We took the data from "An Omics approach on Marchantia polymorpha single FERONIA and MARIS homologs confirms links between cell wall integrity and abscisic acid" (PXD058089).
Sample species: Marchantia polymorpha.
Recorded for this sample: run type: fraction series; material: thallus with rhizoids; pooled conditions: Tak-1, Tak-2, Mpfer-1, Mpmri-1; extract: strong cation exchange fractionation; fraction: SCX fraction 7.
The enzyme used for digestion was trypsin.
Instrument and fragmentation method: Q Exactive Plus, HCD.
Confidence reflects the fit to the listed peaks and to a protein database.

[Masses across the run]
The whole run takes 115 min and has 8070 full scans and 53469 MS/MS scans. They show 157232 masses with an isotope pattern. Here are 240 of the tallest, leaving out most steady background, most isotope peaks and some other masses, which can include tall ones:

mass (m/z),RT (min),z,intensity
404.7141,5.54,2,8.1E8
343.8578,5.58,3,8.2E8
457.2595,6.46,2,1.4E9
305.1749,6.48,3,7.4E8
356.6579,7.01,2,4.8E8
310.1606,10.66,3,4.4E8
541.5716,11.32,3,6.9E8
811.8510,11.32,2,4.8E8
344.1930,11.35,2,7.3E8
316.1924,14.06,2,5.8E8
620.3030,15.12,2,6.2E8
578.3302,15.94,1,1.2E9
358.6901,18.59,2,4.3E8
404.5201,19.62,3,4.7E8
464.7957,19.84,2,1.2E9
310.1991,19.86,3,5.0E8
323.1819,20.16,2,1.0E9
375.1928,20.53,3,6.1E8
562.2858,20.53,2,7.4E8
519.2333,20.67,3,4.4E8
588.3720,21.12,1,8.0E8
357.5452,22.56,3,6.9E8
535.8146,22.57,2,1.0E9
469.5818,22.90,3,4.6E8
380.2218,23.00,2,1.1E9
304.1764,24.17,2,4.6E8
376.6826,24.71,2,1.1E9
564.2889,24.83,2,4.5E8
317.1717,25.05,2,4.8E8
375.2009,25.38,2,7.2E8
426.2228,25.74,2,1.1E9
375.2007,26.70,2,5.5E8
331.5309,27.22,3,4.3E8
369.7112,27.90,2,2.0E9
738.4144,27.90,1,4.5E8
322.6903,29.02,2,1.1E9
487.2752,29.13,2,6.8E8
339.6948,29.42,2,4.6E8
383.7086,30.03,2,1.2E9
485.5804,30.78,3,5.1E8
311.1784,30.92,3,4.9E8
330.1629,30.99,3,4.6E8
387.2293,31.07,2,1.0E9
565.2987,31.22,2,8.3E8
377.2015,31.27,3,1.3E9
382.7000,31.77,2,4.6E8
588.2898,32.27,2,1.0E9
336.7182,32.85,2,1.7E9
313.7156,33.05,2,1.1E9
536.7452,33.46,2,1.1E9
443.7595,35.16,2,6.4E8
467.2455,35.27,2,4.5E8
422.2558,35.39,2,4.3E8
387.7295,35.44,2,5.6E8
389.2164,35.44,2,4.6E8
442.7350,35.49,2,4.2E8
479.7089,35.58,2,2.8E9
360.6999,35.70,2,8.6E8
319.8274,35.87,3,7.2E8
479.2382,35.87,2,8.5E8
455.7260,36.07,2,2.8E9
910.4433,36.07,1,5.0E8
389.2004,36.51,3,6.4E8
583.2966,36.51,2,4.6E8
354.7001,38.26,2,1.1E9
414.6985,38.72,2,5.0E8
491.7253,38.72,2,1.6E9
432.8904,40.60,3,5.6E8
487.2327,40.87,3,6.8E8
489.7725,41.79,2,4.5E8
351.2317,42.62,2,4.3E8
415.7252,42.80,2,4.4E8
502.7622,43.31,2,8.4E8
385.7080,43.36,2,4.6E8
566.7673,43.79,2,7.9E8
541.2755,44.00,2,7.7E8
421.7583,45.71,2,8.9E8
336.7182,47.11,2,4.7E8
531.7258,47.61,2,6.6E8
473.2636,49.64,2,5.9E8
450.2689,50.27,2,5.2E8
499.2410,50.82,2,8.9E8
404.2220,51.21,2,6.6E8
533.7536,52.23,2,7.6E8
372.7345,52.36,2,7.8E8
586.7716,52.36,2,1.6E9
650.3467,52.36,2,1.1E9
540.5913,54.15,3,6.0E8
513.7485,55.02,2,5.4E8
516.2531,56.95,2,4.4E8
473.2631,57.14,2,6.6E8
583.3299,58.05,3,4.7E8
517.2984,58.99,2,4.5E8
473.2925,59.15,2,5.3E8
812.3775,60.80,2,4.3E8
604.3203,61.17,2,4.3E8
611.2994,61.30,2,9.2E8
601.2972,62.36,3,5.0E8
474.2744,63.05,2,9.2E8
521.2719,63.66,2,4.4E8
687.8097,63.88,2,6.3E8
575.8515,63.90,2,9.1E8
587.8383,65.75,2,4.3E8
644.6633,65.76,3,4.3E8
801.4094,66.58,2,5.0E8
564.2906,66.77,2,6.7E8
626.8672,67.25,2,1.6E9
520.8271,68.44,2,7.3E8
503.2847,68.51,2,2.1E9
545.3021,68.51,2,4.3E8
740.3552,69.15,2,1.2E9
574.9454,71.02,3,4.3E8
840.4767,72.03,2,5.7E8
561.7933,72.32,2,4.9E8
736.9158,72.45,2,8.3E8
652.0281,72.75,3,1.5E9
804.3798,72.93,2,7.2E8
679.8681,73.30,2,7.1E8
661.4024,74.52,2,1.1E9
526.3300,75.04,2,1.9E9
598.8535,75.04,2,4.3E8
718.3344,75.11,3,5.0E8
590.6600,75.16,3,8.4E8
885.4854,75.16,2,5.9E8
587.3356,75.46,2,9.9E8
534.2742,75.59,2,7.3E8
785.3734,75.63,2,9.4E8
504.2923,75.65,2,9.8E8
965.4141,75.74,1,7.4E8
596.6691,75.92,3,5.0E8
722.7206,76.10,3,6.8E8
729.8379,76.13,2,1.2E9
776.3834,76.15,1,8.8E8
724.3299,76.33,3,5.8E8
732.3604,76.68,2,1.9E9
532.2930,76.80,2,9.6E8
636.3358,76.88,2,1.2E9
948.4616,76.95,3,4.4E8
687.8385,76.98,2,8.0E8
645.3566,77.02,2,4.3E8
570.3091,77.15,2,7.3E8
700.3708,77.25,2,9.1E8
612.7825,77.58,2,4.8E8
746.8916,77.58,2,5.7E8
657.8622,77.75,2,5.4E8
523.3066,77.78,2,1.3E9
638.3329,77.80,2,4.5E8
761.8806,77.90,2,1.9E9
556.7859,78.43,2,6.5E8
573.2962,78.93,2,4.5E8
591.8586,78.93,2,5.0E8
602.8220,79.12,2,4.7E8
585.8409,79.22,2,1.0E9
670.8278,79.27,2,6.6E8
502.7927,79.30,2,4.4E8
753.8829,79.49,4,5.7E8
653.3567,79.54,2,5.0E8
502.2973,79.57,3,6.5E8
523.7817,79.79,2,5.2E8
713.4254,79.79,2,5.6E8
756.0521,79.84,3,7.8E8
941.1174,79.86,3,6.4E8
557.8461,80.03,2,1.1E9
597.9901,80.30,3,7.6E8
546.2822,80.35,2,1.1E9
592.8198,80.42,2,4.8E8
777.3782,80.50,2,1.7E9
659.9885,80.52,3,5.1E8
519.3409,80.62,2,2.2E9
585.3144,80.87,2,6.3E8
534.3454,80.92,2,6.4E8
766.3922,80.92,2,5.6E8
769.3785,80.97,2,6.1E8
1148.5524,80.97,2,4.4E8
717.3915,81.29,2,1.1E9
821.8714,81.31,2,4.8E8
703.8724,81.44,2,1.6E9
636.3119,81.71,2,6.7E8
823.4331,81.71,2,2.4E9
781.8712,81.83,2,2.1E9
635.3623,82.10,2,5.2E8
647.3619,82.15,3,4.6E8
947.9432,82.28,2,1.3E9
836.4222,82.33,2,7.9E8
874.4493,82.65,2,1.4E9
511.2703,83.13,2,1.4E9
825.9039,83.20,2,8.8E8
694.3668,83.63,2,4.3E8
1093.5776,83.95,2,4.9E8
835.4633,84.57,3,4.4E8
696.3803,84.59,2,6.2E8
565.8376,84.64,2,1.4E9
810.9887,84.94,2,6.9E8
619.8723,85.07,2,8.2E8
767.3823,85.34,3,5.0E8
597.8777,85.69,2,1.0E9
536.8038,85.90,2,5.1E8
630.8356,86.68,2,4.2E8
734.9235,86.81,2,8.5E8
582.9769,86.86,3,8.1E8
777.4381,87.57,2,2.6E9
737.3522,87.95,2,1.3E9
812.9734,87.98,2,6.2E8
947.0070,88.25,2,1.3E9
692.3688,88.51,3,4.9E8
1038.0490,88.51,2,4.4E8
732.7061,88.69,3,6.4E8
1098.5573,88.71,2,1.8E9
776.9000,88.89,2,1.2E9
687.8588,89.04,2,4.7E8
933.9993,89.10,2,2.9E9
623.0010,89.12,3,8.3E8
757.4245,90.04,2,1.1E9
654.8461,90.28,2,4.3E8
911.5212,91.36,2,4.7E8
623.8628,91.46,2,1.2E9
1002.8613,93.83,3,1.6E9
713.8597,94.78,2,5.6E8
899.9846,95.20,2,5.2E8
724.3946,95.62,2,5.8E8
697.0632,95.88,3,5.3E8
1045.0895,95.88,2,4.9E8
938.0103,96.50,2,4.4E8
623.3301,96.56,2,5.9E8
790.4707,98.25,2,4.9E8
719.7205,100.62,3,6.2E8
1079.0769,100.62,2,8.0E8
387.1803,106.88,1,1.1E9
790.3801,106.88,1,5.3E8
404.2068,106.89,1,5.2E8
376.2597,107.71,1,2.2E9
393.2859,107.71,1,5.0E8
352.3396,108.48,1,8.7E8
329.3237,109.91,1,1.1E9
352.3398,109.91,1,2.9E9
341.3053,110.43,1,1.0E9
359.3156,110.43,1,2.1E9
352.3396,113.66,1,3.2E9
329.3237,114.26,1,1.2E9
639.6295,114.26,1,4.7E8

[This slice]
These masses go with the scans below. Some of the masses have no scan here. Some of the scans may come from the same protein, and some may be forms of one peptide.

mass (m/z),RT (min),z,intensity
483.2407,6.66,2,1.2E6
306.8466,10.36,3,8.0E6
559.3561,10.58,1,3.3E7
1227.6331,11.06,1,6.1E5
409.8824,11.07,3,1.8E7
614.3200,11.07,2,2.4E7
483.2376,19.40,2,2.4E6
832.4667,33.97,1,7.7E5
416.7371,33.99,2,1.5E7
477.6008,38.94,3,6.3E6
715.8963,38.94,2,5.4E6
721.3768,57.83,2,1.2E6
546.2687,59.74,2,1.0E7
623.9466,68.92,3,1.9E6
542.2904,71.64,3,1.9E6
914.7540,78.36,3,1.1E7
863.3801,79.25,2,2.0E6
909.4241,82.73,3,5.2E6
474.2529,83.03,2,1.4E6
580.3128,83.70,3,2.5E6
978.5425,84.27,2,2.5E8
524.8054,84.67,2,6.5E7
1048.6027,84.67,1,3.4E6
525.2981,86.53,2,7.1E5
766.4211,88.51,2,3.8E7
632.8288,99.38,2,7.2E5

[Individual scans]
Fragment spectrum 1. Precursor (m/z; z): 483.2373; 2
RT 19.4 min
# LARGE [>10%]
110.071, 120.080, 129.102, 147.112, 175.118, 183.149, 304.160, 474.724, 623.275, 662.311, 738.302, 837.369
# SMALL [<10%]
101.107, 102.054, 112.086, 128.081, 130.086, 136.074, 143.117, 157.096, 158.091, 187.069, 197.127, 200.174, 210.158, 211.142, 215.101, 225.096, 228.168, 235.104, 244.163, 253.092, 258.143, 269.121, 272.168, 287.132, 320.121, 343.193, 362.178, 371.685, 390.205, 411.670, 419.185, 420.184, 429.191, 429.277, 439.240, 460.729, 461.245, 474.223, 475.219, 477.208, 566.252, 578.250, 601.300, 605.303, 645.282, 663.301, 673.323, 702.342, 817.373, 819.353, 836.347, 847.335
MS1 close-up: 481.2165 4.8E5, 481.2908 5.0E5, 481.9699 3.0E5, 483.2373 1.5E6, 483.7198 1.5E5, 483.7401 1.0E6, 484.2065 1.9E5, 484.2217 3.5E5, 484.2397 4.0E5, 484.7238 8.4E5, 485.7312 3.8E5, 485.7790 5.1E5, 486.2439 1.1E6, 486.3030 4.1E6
Fragment annotation:
101.107	a1
102.054	immonium E
112.086	immonium R-NH3
120.080	immonium F
158.091	y1-NH3
175.118	y1
200.174	a2
210.158	b2-H2O
211.142	b2-NH3
215.101	internal VD
228.168	b2
287.132	y2-NH3
304.160	y2
320.121	internal DGF
343.193	b3
419.185	y3
474.223	p-H2O^2
474.724	p-NH3^2
566.252	y4
623.275	y5
645.282	b6-NH3
662.311	b6
738.302	y6
819.353	y7-H2O
837.369	y7
Possible sequences:
#1 KVDGFDER (secure, 99%)
Protein: Uncharacterized protein (AXG93_4347s1020, A0A176WNI7)

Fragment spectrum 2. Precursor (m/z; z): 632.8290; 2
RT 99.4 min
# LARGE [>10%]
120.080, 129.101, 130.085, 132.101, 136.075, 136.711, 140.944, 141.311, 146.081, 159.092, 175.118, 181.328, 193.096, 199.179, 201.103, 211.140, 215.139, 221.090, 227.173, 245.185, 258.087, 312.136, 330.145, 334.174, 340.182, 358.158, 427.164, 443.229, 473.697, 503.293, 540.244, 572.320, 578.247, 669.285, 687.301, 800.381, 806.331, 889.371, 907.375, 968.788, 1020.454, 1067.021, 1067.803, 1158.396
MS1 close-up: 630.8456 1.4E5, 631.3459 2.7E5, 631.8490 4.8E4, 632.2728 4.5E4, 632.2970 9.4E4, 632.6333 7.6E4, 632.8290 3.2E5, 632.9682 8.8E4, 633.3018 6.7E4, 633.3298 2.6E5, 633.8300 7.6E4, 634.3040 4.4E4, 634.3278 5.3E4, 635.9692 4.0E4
Fragment annotation:
132.101	y1
136.075	immonium Y
193.096	a2
215.139	internal TL
221.090	b2
227.173	y2-H2O
245.185	y2
312.136	internal PMT-H2O
330.145	internal PMT
334.174	b3
358.158	internal IED
443.229	internal PMTL
578.247	b5
806.331	b7
889.371	b8-H2O
907.375	b8
1020.454	b9
Possible sequences:
#1 GYIEDPMTLLL (secure, 99%)
Protein: Acetyltransferase component of pyruvate dehydrogenase complex (AXG93_3822s1260, A0A176WJT1)

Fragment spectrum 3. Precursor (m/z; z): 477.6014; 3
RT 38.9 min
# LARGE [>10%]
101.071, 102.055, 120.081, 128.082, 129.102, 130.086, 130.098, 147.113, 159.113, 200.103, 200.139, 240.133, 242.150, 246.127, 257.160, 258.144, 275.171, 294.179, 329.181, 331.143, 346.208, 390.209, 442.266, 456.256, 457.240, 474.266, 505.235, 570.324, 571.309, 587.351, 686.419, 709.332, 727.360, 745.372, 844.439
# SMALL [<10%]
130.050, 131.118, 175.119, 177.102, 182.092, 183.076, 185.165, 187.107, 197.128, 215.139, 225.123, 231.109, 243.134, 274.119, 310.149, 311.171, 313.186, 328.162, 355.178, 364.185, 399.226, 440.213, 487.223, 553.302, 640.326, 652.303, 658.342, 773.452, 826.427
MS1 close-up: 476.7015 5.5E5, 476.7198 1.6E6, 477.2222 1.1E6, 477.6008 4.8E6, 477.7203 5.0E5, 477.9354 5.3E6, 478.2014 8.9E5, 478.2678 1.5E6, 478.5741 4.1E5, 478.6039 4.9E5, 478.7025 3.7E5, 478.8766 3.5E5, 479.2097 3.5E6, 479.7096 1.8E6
Fragment annotation:
101.071	immonium Q
102.055	immonium E
129.102	y1-H2O
130.086	y1-NH3
147.113	y1
159.113	internal SV-CO
187.107	internal SV
200.103	internal QA
200.139	b2
215.139	internal EL-CO
225.123	internal EL-H2O
242.150	internal LQ
243.134	internal EL
257.160	y2-H2O
258.144	y2-NH3
275.171	y2
294.179	y5^2
311.171	b3-H2O
313.186	internal LQA
328.162	internal QAQ
329.181	b3
346.208	y3
364.185	b7-H2O^2
442.266	b4
456.256	y4-H2O
457.240	y4-NH3
474.266	y4
553.302	b5-H2O
570.324	y5-NH3
571.309	b5
587.351	y5
640.326	b6-H2O
658.342	b6
686.419	y6
727.360	b7-H2O
745.372	b7
773.452	y7
826.427	b8-H2O
844.439	b8
Possible sequences:
#1 AKELESSVLQAQK (secure, 99%)
Protein: Uncharacterized protein (AXG93_3128s1140, A0A176WED1)

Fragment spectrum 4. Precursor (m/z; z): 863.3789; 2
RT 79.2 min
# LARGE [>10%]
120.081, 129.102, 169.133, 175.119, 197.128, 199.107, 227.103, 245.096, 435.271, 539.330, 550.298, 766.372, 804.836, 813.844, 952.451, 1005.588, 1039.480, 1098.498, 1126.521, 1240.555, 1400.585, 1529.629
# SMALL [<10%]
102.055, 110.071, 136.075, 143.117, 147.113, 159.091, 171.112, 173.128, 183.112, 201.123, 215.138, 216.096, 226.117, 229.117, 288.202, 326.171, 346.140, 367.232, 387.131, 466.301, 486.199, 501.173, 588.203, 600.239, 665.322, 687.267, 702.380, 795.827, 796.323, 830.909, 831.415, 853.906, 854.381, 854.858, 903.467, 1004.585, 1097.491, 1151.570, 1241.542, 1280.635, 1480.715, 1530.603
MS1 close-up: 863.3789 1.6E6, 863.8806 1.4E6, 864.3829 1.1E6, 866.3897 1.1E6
Fragment annotation:
102.055	immonium E
120.081	immonium F
159.091	immonium W
169.133	a2
175.119	y1
197.128	b2
199.107	internal PE-CO
227.103	internal PE
288.202	y2
326.171	b3
387.131	internal PEC[Carbamidomethyl]
435.271	y3
486.199	b4
501.173	internal PEC[Carbamidomethyl]N
550.298	y4
588.203	internal PEC[Carbamidomethyl]NS
600.239	b5
665.322	y5
687.267	b6
766.372	y6
804.836	y13-H2O^2
813.844	y13^2
854.381	p-H2O^2
854.858	p-NH3^2
952.451	y7
1039.480	y8
1126.521	y9
1240.555	y10
1400.585	y11
1529.629	y12
Possible sequences:
#1 VPEC[Carbamidomethyl]NSSWTDDFIR (secure, 99%)
Protein: Acetyltransferase component of pyruvate dehydrogenase complex (AXG93_3822s1260, A0A176WJT1)

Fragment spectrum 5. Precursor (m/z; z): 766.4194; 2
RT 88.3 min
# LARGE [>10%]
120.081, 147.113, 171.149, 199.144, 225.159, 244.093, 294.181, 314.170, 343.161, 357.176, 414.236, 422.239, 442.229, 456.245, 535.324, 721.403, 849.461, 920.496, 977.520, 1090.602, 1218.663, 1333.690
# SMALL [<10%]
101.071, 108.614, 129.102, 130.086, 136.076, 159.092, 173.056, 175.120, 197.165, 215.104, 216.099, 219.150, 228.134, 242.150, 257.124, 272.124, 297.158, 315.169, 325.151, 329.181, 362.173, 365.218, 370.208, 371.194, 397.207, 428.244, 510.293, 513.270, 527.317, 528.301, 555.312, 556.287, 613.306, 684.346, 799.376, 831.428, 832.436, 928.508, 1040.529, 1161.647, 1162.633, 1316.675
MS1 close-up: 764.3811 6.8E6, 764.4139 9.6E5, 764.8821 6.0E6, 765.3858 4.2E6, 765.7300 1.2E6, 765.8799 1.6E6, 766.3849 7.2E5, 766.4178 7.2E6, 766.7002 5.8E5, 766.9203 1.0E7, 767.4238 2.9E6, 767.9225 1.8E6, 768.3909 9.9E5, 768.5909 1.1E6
Fragment annotation:
101.071	immonium Q
120.081	immonium F
129.102	y1-H2O
130.086	y1-NH3
147.113	y1
159.092	immonium W
171.149	a2
173.056	internal DG
199.144	b2
215.104	internal VD
242.150	internal GAI
244.093	internal DGA
257.124	internal GAQ
272.124	internal VDG
294.181	y2
314.170	b3
343.161	internal VDGA
357.176	internal DGAI
365.218	y3
370.208	internal IGAQ
371.194	b4
414.236	a5
422.239	y4
442.229	b5
527.317	a6
535.324	y5
555.312	b6
721.403	y6
832.436	y7-NH3
849.461	y7
920.496	y8
977.520	y9
1090.602	y10
1161.647	y11
1218.663	y12
1333.690	y13
Possible sequences:
#1 VVDGAIGAQWLGAFK (secure, 99%)
Protein: Acetyltransferase component of pyruvate dehydrogenase complex (AXG93_3822s1260, A0A176WJT1)

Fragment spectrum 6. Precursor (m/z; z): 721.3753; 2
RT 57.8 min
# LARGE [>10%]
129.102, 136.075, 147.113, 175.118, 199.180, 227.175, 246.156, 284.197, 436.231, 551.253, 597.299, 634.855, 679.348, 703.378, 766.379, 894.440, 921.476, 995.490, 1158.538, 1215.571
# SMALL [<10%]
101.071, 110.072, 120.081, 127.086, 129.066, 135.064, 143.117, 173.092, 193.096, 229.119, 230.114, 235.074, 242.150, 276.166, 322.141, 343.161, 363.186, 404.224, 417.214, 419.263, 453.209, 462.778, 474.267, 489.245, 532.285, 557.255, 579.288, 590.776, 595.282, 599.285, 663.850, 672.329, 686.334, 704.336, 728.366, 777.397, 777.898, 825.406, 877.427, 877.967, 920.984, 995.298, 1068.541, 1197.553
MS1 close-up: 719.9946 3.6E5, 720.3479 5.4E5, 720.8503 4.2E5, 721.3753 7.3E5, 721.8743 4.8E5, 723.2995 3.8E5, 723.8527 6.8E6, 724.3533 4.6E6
Fragment annotation:
101.071	immonium Q
120.081	immonium F
136.075	immonium Y
175.118	y1
199.180	a2
227.175	b2
230.114	internal TQ
276.166	y2
284.197	b3
322.141	internal GYT
404.224	y3
489.245	y8-H2O^2
532.285	y4
599.285	y10-H2O^2
679.348	y5
766.379	y6
894.440	y7
995.490	y8
1158.538	y9
1197.553	y10-H2O
1215.571	y10
Possible sequences:
#1 IIGYTQSFQQTR (secure, 99%)
Protein: Uncharacterized protein (AXG93_4347s1020, A0A176WNI7)

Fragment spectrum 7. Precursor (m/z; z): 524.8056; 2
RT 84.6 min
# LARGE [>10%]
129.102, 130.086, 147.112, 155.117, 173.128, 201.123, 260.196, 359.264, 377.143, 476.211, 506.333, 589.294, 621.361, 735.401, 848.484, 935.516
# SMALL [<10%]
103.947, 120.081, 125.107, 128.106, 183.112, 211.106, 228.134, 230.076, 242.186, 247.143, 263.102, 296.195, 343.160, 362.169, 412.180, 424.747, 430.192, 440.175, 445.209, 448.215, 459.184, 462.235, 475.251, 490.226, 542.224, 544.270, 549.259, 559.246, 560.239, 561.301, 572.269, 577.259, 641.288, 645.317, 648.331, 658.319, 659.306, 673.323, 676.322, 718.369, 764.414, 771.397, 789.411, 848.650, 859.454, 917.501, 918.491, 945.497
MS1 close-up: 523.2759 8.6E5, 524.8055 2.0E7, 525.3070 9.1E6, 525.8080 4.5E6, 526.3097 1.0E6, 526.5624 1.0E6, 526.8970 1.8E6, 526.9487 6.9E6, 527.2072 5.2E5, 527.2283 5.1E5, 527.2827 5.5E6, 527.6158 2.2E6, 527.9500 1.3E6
Fragment annotation:
120.081	immonium F
129.102	y1-H2O
130.086	y1-NH3
147.112	y1
173.128	a2
183.112	b2-H2O
201.123	b2
228.134	internal LN
230.076	internal ND
242.186	y2-H2O
247.143	internal FV
260.196	y2
263.102	internal DF
296.195	b3-H2O
343.160	internal LND
359.264	y3
362.169	internal DFV
377.143	internal NDF
424.747	y7^2
430.192	internal SLND
475.251	internal DFVI
476.211	internal NDFV
490.226	internal LNDF
506.333	y4
621.361	y5
673.323	b6-NH3
718.369	y6-NH3
735.401	y6
771.397	b7-H2O
789.411	b7
848.484	y7
917.501	y8-H2O
918.491	y8-NH3
935.516	y8
Possible sequences:
#1 LSLNDFVIK (secure, 99%)
Protein: Acetyltransferase component of pyruvate dehydrogenase complex (AXG93_3822s1260, A0A176WJT1)

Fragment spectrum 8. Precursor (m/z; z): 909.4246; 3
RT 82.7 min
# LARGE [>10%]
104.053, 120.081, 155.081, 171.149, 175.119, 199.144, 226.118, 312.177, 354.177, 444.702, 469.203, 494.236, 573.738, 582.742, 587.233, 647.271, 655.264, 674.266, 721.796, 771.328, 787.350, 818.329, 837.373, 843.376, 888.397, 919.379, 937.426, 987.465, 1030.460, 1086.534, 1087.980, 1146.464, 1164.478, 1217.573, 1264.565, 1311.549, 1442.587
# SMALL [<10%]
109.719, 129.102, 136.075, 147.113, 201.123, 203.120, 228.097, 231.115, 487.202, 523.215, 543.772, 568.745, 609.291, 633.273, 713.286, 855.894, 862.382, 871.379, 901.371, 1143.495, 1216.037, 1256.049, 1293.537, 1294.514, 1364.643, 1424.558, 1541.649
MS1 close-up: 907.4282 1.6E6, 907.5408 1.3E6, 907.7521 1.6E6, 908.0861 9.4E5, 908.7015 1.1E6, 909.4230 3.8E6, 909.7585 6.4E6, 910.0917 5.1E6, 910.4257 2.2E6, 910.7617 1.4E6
Fragment annotation:
104.053	immonium M
120.081	immonium F
136.075	immonium Y
155.081	internal PG
171.149	a2
175.119	y1
199.144	b2
201.123	internal VT
203.120	internal MV-CO
226.118	internal PGA
231.115	internal MV
312.177	y2
354.177	internal PGAQ
444.702	y7^2
469.203	internal PGAQD
494.236	y8^2
543.772	y9^2
587.233	y4
609.291	y10^2
674.266	y5
787.350	y6
843.376	y23^3
855.894	y15^2
871.379	y7-NH3
888.397	y7
937.426	y16^2
987.465	y8
1030.460	y18^2
1086.534	y9
1087.980	y19^2
1143.495	y20-NH3^2
1216.037	y22^2
1217.573	y10
1256.049	y23-NH3^2
1264.565	y23^2
1364.643	y11
Possible sequences:
#1 VVPGAQDGEYTSGTFMVVTLSC[Carbamidomethyl]DHR (secure, 99%)
Protein: Acetyltransferase component of pyruvate dehydrogenase complex (AXG93_3822s1260, A0A176WJT1)

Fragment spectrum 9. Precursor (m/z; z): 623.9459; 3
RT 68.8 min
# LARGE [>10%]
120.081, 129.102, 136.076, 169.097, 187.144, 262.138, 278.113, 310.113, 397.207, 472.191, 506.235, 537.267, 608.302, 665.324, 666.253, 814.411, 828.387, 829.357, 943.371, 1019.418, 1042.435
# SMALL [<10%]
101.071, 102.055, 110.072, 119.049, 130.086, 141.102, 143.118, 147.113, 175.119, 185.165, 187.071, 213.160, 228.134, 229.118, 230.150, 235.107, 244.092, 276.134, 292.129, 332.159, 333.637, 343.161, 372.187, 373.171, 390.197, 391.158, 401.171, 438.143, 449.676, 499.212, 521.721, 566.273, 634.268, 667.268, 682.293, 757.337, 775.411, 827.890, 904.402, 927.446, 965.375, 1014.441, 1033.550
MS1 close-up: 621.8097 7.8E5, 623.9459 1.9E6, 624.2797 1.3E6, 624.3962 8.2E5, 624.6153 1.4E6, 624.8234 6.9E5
Fragment annotation:
101.071	immonium Q
110.072	immonium H
120.081	immonium F
129.102	y1-H2O
130.086	y1-NH3
136.076	immonium Y
147.113	y1
244.092	internal QD
262.138	y2
276.134	internal FQ
278.113	internal YN
292.129	internal YGA
310.113	b3
333.637	b6^2
372.187	y3-H2O
373.171	y3-NH3
390.197	y3
391.158	internal FQD
438.143	internal C[Carbamidomethyl]YN
472.191	b8^2
506.235	b5
521.721	b9^2
537.267	y4
608.302	y5
634.268	internal PVC[Carbamidomethyl]YN
665.324	y6
828.387	y7
927.446	y8
943.371	b8
1014.441	a9
1042.435	b9
Possible sequences:
#1 DGHPVC[Carbamidomethyl]YNVYGAFQDK (secure, 99%)
Protein: CRAL-TRIO domain-containing protein (AXG93_725s1210, A0A176WGG7)

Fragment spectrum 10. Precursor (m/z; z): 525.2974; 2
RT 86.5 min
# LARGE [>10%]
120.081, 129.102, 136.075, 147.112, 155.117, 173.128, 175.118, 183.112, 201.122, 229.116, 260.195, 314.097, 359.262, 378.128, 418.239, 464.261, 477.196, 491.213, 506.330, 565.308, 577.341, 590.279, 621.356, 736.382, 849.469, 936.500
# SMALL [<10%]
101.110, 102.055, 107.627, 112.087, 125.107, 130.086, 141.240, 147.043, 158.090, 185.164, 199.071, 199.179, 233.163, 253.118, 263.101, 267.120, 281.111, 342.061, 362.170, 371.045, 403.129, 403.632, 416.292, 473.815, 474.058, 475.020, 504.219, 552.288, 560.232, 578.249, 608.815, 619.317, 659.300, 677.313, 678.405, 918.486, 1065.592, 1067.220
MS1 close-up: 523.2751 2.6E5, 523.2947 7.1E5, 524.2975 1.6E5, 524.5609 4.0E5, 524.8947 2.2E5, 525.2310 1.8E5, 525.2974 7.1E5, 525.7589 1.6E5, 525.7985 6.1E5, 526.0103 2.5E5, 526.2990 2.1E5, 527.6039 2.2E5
Against scan 7, this peptide measures about 0.98 Da heavier. Recurring here: scan 7's b2, y1, y2, y3, y4 and y5. Moved by the same mass: scan 7's y6 to 736.382, y7 to 849.469, y8 to 936.500.
Fragment annotation:
120.081	immonium F
129.102	y1-H2O
130.086	y1-NH3
147.112	y1
173.128	a2
183.112	b2-H2O
201.122	b2
229.116	internal LN[Deamidated]
260.195	y2
263.101	internal DF
359.262	y3
362.170	internal DFV
378.128	internal N[Deamidated]DF
477.196	internal N[Deamidated]DFV
491.213	internal LN[Deamidated]DF
506.330	y4
621.356	y5
736.382	y6
849.469	y7
918.486	y8-H2O
936.500	y8
Possible sequences:
#1 LSLN[Deamidated]DFVIK (secure, 99%)
Protein: Acetyltransferase component of pyruvate dehydrogenase complex (AXG93_3822s1260, A0A176WJT1)

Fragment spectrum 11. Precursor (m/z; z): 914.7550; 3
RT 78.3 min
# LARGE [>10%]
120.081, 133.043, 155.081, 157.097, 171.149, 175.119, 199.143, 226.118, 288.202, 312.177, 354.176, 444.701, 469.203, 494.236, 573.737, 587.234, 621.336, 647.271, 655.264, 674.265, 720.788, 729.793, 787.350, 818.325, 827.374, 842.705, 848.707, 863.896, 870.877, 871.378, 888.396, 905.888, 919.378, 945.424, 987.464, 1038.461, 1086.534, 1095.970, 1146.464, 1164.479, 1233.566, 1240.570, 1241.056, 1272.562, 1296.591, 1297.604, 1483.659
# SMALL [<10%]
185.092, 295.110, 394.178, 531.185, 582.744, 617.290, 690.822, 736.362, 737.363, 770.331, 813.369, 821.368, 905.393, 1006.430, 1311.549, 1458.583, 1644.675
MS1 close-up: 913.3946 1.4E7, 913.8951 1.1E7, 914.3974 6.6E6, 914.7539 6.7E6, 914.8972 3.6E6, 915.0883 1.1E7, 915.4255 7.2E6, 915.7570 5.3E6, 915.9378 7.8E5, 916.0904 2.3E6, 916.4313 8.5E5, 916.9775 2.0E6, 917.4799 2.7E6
Against scan 8, the neutral mass is about 15.99 Da heavier. Recurring here: that scan's y4, y5, y6, y7, y7^2, y8, y8^2 and y9. Shifted by that mass, divided by the ion's charge: scan 8's y10 to 1233.566, y10^2 to 617.290, y15^2 to 863.896, y16^2 to 945.424, y18^2 to 1038.461.
Fragment annotation:
120.081	immonium F
133.043	immonium C(cam)
155.081	internal PG
171.149	a2
175.119	y1
199.143	b2
226.118	internal PGA
295.110	internal FM[Oxidation]
312.177	y2
354.176	internal PGAQ
394.178	y6^2
444.701	y7^2
469.203	internal PGAQD
494.236	y8^2
587.234	y4
617.290	y10^2
674.265	y5
690.822	y11^2
787.350	y6
813.369	y14^2
848.707	y23^3
863.896	y15^2
871.378	y7-NH3
888.396	y7
945.424	y16^2
987.464	y8
1038.461	y18^2
1086.534	y9
1095.970	y19^2
1233.566	y10
1272.562	y23^2
Possible sequences:
#1 VVPGAQDGEYTSGTFM[Oxidation]VVTLSC[Carbamidomethyl]DHR (secure, 99%)
Protein: Acetyltransferase component of pyruvate dehydrogenase complex (AXG93_3822s1260, A0A176WJT1)

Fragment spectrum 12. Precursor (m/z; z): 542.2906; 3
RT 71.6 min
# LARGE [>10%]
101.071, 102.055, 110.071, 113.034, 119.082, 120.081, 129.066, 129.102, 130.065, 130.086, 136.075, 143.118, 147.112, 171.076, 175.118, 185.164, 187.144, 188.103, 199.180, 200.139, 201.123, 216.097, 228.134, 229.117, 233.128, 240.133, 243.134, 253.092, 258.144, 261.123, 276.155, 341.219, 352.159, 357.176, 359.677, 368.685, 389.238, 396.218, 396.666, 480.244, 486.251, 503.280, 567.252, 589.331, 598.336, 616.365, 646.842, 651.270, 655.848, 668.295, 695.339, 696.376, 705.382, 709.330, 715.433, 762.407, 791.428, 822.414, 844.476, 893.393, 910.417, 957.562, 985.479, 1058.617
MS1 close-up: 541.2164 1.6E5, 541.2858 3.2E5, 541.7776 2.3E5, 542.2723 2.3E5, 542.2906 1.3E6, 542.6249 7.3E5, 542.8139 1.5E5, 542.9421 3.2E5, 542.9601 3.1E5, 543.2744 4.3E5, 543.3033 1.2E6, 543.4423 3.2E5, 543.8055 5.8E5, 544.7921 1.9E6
Fragment annotation:
102.055	immonium E
110.071	immonium H
129.102	y1-H2O
130.086	y1-NH3
147.112	y1
188.103	a2
200.139	internal LN-CO
201.123	internal EV-CO
216.097	b2
228.134	internal LN
229.117	internal EV
243.134	internal IE
253.092	internal DH
258.144	y2-H2O
276.155	y2
341.219	internal LNL
352.159	internal VDH
357.176	internal NLE
389.238	y3
486.251	y4-NH3
503.280	y4
567.252	b5
589.331	y10-H2O^2
598.336	y10^2
616.365	y5
646.842	y11-H2O^2
651.270	b6-NH3
655.848	y11^2
668.295	b6
696.376	y12-H2O^2
705.382	y12^2
715.433	y6
762.407	y13^2
844.476	y7
893.393	b8-NH3
910.417	b8
957.562	y8
1058.617	y9
Possible sequences:
#1 TNVDHTIEVLNLEK (secure, 99%)
Protein: CCDC93 coiled-coil domain-containing protein (AXG93_3384s1880, A0A176WGH0)

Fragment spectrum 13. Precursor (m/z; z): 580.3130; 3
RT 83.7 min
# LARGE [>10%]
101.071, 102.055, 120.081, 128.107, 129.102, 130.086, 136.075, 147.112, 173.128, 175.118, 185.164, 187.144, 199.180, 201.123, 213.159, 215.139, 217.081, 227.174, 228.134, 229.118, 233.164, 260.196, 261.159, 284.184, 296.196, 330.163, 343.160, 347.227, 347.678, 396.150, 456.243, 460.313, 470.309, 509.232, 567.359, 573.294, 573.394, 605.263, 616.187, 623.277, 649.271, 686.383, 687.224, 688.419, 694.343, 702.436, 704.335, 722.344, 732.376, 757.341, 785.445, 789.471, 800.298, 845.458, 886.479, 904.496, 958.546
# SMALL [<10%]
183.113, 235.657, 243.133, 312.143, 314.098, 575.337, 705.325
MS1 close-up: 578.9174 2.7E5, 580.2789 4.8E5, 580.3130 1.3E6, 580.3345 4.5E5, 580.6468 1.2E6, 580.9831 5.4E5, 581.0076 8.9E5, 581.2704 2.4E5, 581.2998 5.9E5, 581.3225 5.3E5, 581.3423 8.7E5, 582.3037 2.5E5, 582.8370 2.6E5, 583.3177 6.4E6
Fragment annotation:
102.055	a1
129.102	y1-H2O
130.086	y1-NH3
147.112	y1
173.128	internal LS-CO
183.113	internal LS-H2O
185.164	internal VI-CO
199.180	internal LL-CO
201.123	internal LS
213.159	internal VI
215.139	internal EL-CO
217.081	internal SE
227.174	internal LL
228.134	internal IN
229.118	internal ID
243.133	internal EL
260.196	y2
312.143	b5^2
330.163	internal SEL
347.227	y3
396.150	b3
460.313	y4
509.232	b4
573.394	y5
605.263	b5-H2O
623.277	b5
702.436	y6
704.335	b6-H2O
722.344	b6
789.471	y7
886.479	y8-H2O
904.496	y8
Possible sequences:
#1 EEHINVIDSELLSLK (secure, 99%)
Protein: Uncharacterized protein (AXG93_3128s1140, A0A176WED1)

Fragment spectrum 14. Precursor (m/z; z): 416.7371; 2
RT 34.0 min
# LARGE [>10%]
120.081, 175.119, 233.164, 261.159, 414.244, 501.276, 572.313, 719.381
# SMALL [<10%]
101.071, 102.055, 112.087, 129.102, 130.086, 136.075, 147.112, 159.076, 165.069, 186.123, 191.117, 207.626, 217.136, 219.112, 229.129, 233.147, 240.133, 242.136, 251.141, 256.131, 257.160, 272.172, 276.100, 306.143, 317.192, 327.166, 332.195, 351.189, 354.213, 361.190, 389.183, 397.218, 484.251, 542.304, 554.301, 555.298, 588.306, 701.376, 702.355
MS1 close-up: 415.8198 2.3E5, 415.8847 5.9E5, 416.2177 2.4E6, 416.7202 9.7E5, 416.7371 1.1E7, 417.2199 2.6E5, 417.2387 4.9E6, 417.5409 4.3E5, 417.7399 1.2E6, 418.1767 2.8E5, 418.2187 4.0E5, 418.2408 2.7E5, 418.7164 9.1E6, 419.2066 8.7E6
Fragment annotation:
112.087	immonium R-NH3
120.081	immonium F
159.076	internal AS
175.119	y1
191.117	internal FA-CO
207.626	y4^2
219.112	internal FA
229.129	y2-NH3
233.164	a2
240.133	internal PAA
242.136	y5-H2O^2
251.141	y5^2
256.131	internal ASP
261.159	b2
306.143	internal FAS
317.192	y3
327.166	internal ASPA
332.195	b3
351.189	y7-H2O^2
397.218	y4-NH3
414.244	y4
484.251	y5-NH3
501.276	y5
554.301	y6-H2O
572.313	y6
701.376	y7-H2O
702.355	y7-NH3
719.381	y7
Possible sequences:
#1 IFASPAAR (secure, 99%)
Protein: Acetyltransferase component of pyruvate dehydrogenase complex (AXG93_3822s1260, A0A176WJT1)

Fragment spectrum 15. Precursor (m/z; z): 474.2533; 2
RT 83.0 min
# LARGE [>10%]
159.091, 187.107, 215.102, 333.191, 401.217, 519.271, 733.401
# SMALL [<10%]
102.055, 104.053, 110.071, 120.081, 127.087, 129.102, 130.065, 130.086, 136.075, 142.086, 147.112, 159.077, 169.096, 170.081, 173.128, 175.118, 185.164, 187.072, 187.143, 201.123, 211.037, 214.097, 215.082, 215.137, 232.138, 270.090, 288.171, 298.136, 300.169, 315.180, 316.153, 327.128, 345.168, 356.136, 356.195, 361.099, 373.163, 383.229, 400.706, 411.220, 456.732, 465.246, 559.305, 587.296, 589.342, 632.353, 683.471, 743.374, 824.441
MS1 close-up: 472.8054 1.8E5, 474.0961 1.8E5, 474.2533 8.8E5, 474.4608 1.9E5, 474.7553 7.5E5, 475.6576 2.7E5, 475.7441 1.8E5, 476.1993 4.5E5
Fragment annotation:
129.102	y1-H2O
130.086	y1-NH3
147.112	y1
159.091	immonium W
173.128	internal VT-CO
187.107	a2
187.143	internal TL-CO
201.123	internal VT
215.102	b2
215.137	internal TL
298.136	b3-H2O
300.169	internal LW
315.180	y2-H2O
333.191	y2
345.168	internal WW-CO
373.163	internal WW
401.217	internal TLW
411.220	b4-H2O
465.246	p-H2O^2
519.271	y3
587.296	internal TLWW
632.353	y4
733.401	y5
Possible sequences:
#1 DVTLWWK (secure, 99%)
Protein: NADH:ubiquinone oxidoreductase-like 20kDa subunit domain-containing protein (MARPO_0042s0039, A0A2R6X1M2)

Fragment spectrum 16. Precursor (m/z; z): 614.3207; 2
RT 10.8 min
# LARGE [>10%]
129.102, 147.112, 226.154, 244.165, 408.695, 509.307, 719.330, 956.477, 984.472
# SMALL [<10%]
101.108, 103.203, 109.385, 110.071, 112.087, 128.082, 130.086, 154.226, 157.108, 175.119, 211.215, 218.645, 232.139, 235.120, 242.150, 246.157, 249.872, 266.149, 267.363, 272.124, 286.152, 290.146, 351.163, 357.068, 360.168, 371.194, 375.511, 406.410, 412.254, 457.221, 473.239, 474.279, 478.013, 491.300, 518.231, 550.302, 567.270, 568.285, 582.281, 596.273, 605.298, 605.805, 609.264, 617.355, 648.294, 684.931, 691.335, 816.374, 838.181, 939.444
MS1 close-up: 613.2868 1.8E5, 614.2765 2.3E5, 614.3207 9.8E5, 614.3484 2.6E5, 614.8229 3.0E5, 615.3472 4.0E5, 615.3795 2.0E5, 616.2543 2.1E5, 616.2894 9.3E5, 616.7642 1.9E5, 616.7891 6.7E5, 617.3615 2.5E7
Fragment annotation:
101.108	immonium K
112.087	immonium R-NH3
129.102	y1-H2O
130.086	y1-NH3
147.112	y1
226.154	y2-H2O
244.165	y2
266.149	internal APP
286.152	b2
351.163	b7-H2O^2
360.168	b7^2
408.695	b8^2
412.254	y4
457.221	b9^2
509.307	y5
605.805	p-NH3^2
648.294	b6
691.335	a7
719.330	b7
956.477	a10
984.472	b10
Possible sequences:
#1 RESTSSAPPAPK (secure, 99%)
Protein: Acetyltransferase component of pyruvate dehydrogenase complex (AXG93_3822s1260, A0A176WJT1)

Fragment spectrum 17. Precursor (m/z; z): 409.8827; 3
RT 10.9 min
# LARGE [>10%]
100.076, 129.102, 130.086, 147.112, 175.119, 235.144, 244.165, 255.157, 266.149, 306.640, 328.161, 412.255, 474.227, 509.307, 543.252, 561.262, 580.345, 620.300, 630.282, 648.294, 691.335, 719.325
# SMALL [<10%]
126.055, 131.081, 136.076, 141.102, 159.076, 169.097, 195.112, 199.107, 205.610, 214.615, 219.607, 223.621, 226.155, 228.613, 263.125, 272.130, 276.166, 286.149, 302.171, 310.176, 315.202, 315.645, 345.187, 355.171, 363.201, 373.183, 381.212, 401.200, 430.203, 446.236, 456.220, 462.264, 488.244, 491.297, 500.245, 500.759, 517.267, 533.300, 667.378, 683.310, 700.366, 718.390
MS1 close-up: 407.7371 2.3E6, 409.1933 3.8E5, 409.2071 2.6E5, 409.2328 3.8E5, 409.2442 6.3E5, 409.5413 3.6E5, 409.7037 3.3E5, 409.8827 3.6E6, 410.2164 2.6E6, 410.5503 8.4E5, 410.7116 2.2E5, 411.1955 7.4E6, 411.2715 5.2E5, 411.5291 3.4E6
Same neutral mass as scan 16, at another charge and at about the same time. Shared peaks include scan 16's b2, b6, b7, y1, y2, y4 and y5.
Fragment annotation:
129.102	y1-H2O
130.086	y1-NH3
131.081	internal SA-CO
141.102	internal AP-CO
147.112	y1
159.076	internal SA
169.097	internal AP
195.112	internal PP
226.155	y2-H2O
228.613	b4-H2O^2
244.165	y2
255.157	y5^2
266.149	internal APP
272.130	b5-H2O^2
286.149	b2
315.202	y3
315.645	b6-H2O^2
345.187	a3
355.171	b3-H2O
363.201	internal PPAP
373.183	b3
412.255	y4
446.236	a4
456.220	b4-H2O
474.227	b4
509.307	y5
543.252	b5-H2O
561.262	b5
580.345	y6
620.300	a6
630.282	b6-H2O
648.294	b6
667.378	y7
691.335	a7
719.325	b7
Possible sequences:
#1 RESTSSAPPAPK (secure, 99%)
Protein: Acetyltransferase component of pyruvate dehydrogenase complex (AXG93_3822s1260, A0A176WJT1)

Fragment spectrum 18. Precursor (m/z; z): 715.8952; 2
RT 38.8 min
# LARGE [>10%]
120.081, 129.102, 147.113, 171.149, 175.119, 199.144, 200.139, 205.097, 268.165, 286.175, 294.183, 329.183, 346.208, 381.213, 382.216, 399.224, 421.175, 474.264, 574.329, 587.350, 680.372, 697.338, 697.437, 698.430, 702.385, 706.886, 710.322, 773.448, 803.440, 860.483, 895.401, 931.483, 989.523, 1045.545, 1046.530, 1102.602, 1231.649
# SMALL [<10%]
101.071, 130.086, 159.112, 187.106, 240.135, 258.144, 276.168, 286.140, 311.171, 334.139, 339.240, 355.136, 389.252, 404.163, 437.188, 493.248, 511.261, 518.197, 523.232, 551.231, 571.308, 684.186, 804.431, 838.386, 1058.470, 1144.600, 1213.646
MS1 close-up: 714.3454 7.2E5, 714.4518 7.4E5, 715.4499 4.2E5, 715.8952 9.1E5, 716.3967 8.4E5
Same neutral mass as scan 3, at another charge and at about the same time. Recurring here: that scan's b2, b3, b5, y1, y3, y4, y5 and y7.
Fragment annotation:
101.071	immonium Q
129.102	y1-H2O
130.086	y1-NH3
147.113	y1
200.139	b2
258.144	y2-NH3
311.171	b3-H2O
329.183	b3
346.208	y3
474.264	y4
571.308	b5
587.350	y5
680.372	y12^2
706.886	p-H2O^2
773.448	y7
860.483	y8
989.523	y9
1102.602	y10
1213.646	y11-H2O
1231.649	y11
Possible sequences:
#1 AKELESSVLQAQK (secure, 99%)
Protein: Uncharacterized protein (AXG93_3128s1140, A0A176WED1)

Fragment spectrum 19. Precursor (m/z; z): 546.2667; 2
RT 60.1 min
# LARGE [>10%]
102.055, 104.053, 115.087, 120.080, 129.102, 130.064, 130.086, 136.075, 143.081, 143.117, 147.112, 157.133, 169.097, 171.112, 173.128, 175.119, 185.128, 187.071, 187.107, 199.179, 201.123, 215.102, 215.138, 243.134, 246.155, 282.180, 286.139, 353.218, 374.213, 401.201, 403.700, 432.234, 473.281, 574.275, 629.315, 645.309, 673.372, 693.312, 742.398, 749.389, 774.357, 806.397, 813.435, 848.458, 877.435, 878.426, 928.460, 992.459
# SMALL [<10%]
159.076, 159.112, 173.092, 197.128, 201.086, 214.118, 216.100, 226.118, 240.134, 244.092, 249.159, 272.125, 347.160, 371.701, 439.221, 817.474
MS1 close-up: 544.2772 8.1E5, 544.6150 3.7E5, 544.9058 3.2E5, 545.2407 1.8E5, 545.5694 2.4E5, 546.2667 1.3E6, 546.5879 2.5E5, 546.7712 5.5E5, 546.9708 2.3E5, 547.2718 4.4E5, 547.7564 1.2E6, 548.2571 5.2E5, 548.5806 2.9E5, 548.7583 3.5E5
Fragment annotation:
104.053	immonium M
175.119	y1
187.107	a2
215.102	b2
246.155	y2
286.139	b3
347.160	y5^2
371.701	y6-CH4SO^2
403.700	y6^2
432.234	y3
439.221	y7^2
629.315	y5-CH4SO
693.312	y5
742.398	y6-CH4SO
806.397	y6
813.435	y7-CH4SO
877.435	y7
928.460	y8-CH4SO
992.459	y8
Possible sequences:
#1 VDALM[Oxidation]NWAR (secure, 99%)
Protein: NADH:ubiquinone oxidoreductase-like 20kDa subunit domain-containing protein (MARPO_0042s0039, A0A2R6X1M2)

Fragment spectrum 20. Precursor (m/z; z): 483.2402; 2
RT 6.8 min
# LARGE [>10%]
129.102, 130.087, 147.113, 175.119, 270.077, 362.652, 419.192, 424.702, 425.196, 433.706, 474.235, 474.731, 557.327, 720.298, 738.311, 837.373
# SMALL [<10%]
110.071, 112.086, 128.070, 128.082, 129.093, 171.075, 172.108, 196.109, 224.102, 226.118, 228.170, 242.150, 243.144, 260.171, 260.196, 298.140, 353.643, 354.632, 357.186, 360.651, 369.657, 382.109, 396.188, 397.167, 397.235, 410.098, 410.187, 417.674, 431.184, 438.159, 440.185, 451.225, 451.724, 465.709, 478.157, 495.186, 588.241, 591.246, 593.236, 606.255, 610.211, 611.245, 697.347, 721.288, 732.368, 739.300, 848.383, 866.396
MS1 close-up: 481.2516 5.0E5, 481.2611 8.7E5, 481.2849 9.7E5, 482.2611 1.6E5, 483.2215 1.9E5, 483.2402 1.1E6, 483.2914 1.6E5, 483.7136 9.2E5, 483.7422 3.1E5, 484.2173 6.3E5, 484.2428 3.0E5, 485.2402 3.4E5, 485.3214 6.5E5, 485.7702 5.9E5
Fragment annotation:
112.086	immonium R-NH3
175.119	y1
228.170	b2
360.651	y6-H2O^2
369.657	y6^2
396.188	b7^2
410.187	y7-H2O^2
419.192	y3
474.235	p-H2O^2
474.731	p-NH3^2
606.255	y5-NH3
720.298	y6-H2O
721.288	y6-NH3
738.311	y6
837.373	y7
Possible sequences:
#1 KVDGFDER (uncertain, 40%)
Protein: Uncharacterized protein (AXG93_4347s1020, A0A176WNI7), if the peptide is right

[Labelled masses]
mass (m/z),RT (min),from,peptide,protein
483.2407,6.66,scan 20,KVDGFDER (only a guess),"Uncharacterized protein (A0A176WNI7), if the peptide is right"
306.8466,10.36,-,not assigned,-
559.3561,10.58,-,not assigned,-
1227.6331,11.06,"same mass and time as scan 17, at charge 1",RESTSSAPPAPK,Acetyltransferase component of pyruvate dehydrogenase complex (A0A176WJT1)
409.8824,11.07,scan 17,RESTSSAPPAPK,Acetyltransferase component of pyruvate dehydrogenase complex (A0A176WJT1)
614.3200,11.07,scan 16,RESTSSAPPAPK,Acetyltransferase component of pyruvate dehydrogenase complex (A0A176WJT1)
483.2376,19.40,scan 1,KVDGFDER,Uncharacterized protein (A0A176WNI7)
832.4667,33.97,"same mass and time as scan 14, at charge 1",IFASPAAR,Acetyltransferase component of pyruvate dehydrogenase complex (A0A176WJT1)
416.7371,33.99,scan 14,IFASPAAR,Acetyltransferase component of pyruvate dehydrogenase complex (A0A176WJT1)
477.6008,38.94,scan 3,AKELESSVLQAQK,Uncharacterized protein (A0A176WED1)
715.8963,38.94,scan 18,AKELESSVLQAQK,Uncharacterized protein (A0A176WED1)
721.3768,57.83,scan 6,IIGYTQSFQQTR,Uncharacterized protein (A0A176WNI7)
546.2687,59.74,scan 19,VDALM[Oxidation]NWAR,NADH:ubiquinone oxidoreductase-like 20kDa subunit domain-containing protein (A0A2R6X1M2)
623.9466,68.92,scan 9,DGHPVC[Carbamidomethyl]YNVYGAFQDK,CRAL-TRIO domain-containing protein (A0A176WGG7)
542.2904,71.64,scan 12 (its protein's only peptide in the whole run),TNVDHTIEVLNLEK,CCDC93 coiled-coil domain-containing protein (A0A176WGH0) (rests on one peptide)
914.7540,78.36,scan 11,VVPGAQDGEYTSGTFM[Oxidation]VVTLSC[Carbamidomethyl]DHR,Acetyltransferase component of pyruvate dehydrogenase complex (A0A176WJT1)
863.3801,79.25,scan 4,VPEC[Carbamidomethyl]NSSWTDDFIR,Acetyltransferase component of pyruvate dehydrogenase complex (A0A176WJT1)
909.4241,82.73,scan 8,VVPGAQDGEYTSGTFMVVTLSC[Carbamidomethyl]DHR,Acetyltransferase component of pyruvate dehydrogenase complex (A0A176WJT1)
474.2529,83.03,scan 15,DVTLWWK,NADH:ubiquinone oxidoreductase-like 20kDa subunit domain-containing protein (A0A2R6X1M2)
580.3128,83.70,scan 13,EEHINVIDSELLSLK,Uncharacterized protein (A0A176WED1)
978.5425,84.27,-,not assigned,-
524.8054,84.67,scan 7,LSLNDFVIK,Acetyltransferase component of pyruvate dehydrogenase complex (A0A176WJT1)
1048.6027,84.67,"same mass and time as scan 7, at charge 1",LSLNDFVIK,Acetyltransferase component of pyruvate dehydrogenase complex (A0A176WJT1)
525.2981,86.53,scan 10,LSLN[Deamidated]DFVIK,Acetyltransferase component of pyruvate dehydrogenase complex (A0A176WJT1)
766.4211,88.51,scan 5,VVDGAIGAQWLGAFK,Acetyltransferase component of pyruvate dehydrogenase complex (A0A176WJT1)
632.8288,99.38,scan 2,GYIEDPMTLLL,Acetyltransferase component of pyruvate dehydrogenase complex (A0A176WJT1)

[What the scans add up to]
- Scans 1 and 6: 2 peptides of Uncharacterized protein (AXG93_4347s1020, A0A176WNI7). These scans cover residues 497-504 and 540-551 of its 728 residues. Scan 20 may belong here too.
- Scans 2, 4, 5, 7, 8, 10, 11, 14, 16 and 17: 7 peptides of Acetyltransferase component of pyruvate dehydrogenase complex (AXG93_3822s1260, A0A176WJT1). These scans cover residues 417-428, 434-441, 563-571, 580-593 and 687-737 of its 737 residues.
- Scans 3, 13 and 18: 2 peptides of Uncharacterized protein (AXG93_3128s1140, A0A176WED1). These scans cover residues 136-150 and 173-185 of its 508 residues.
- Scans 15 and 19: 2 peptides of NADH:ubiquinone oxidoreductase-like 20kDa subunit domain-containing protein (MARPO_0042s0039, A0A2R6X1M2). These scans cover residues 45-53 and 184-190 of its 191 residues.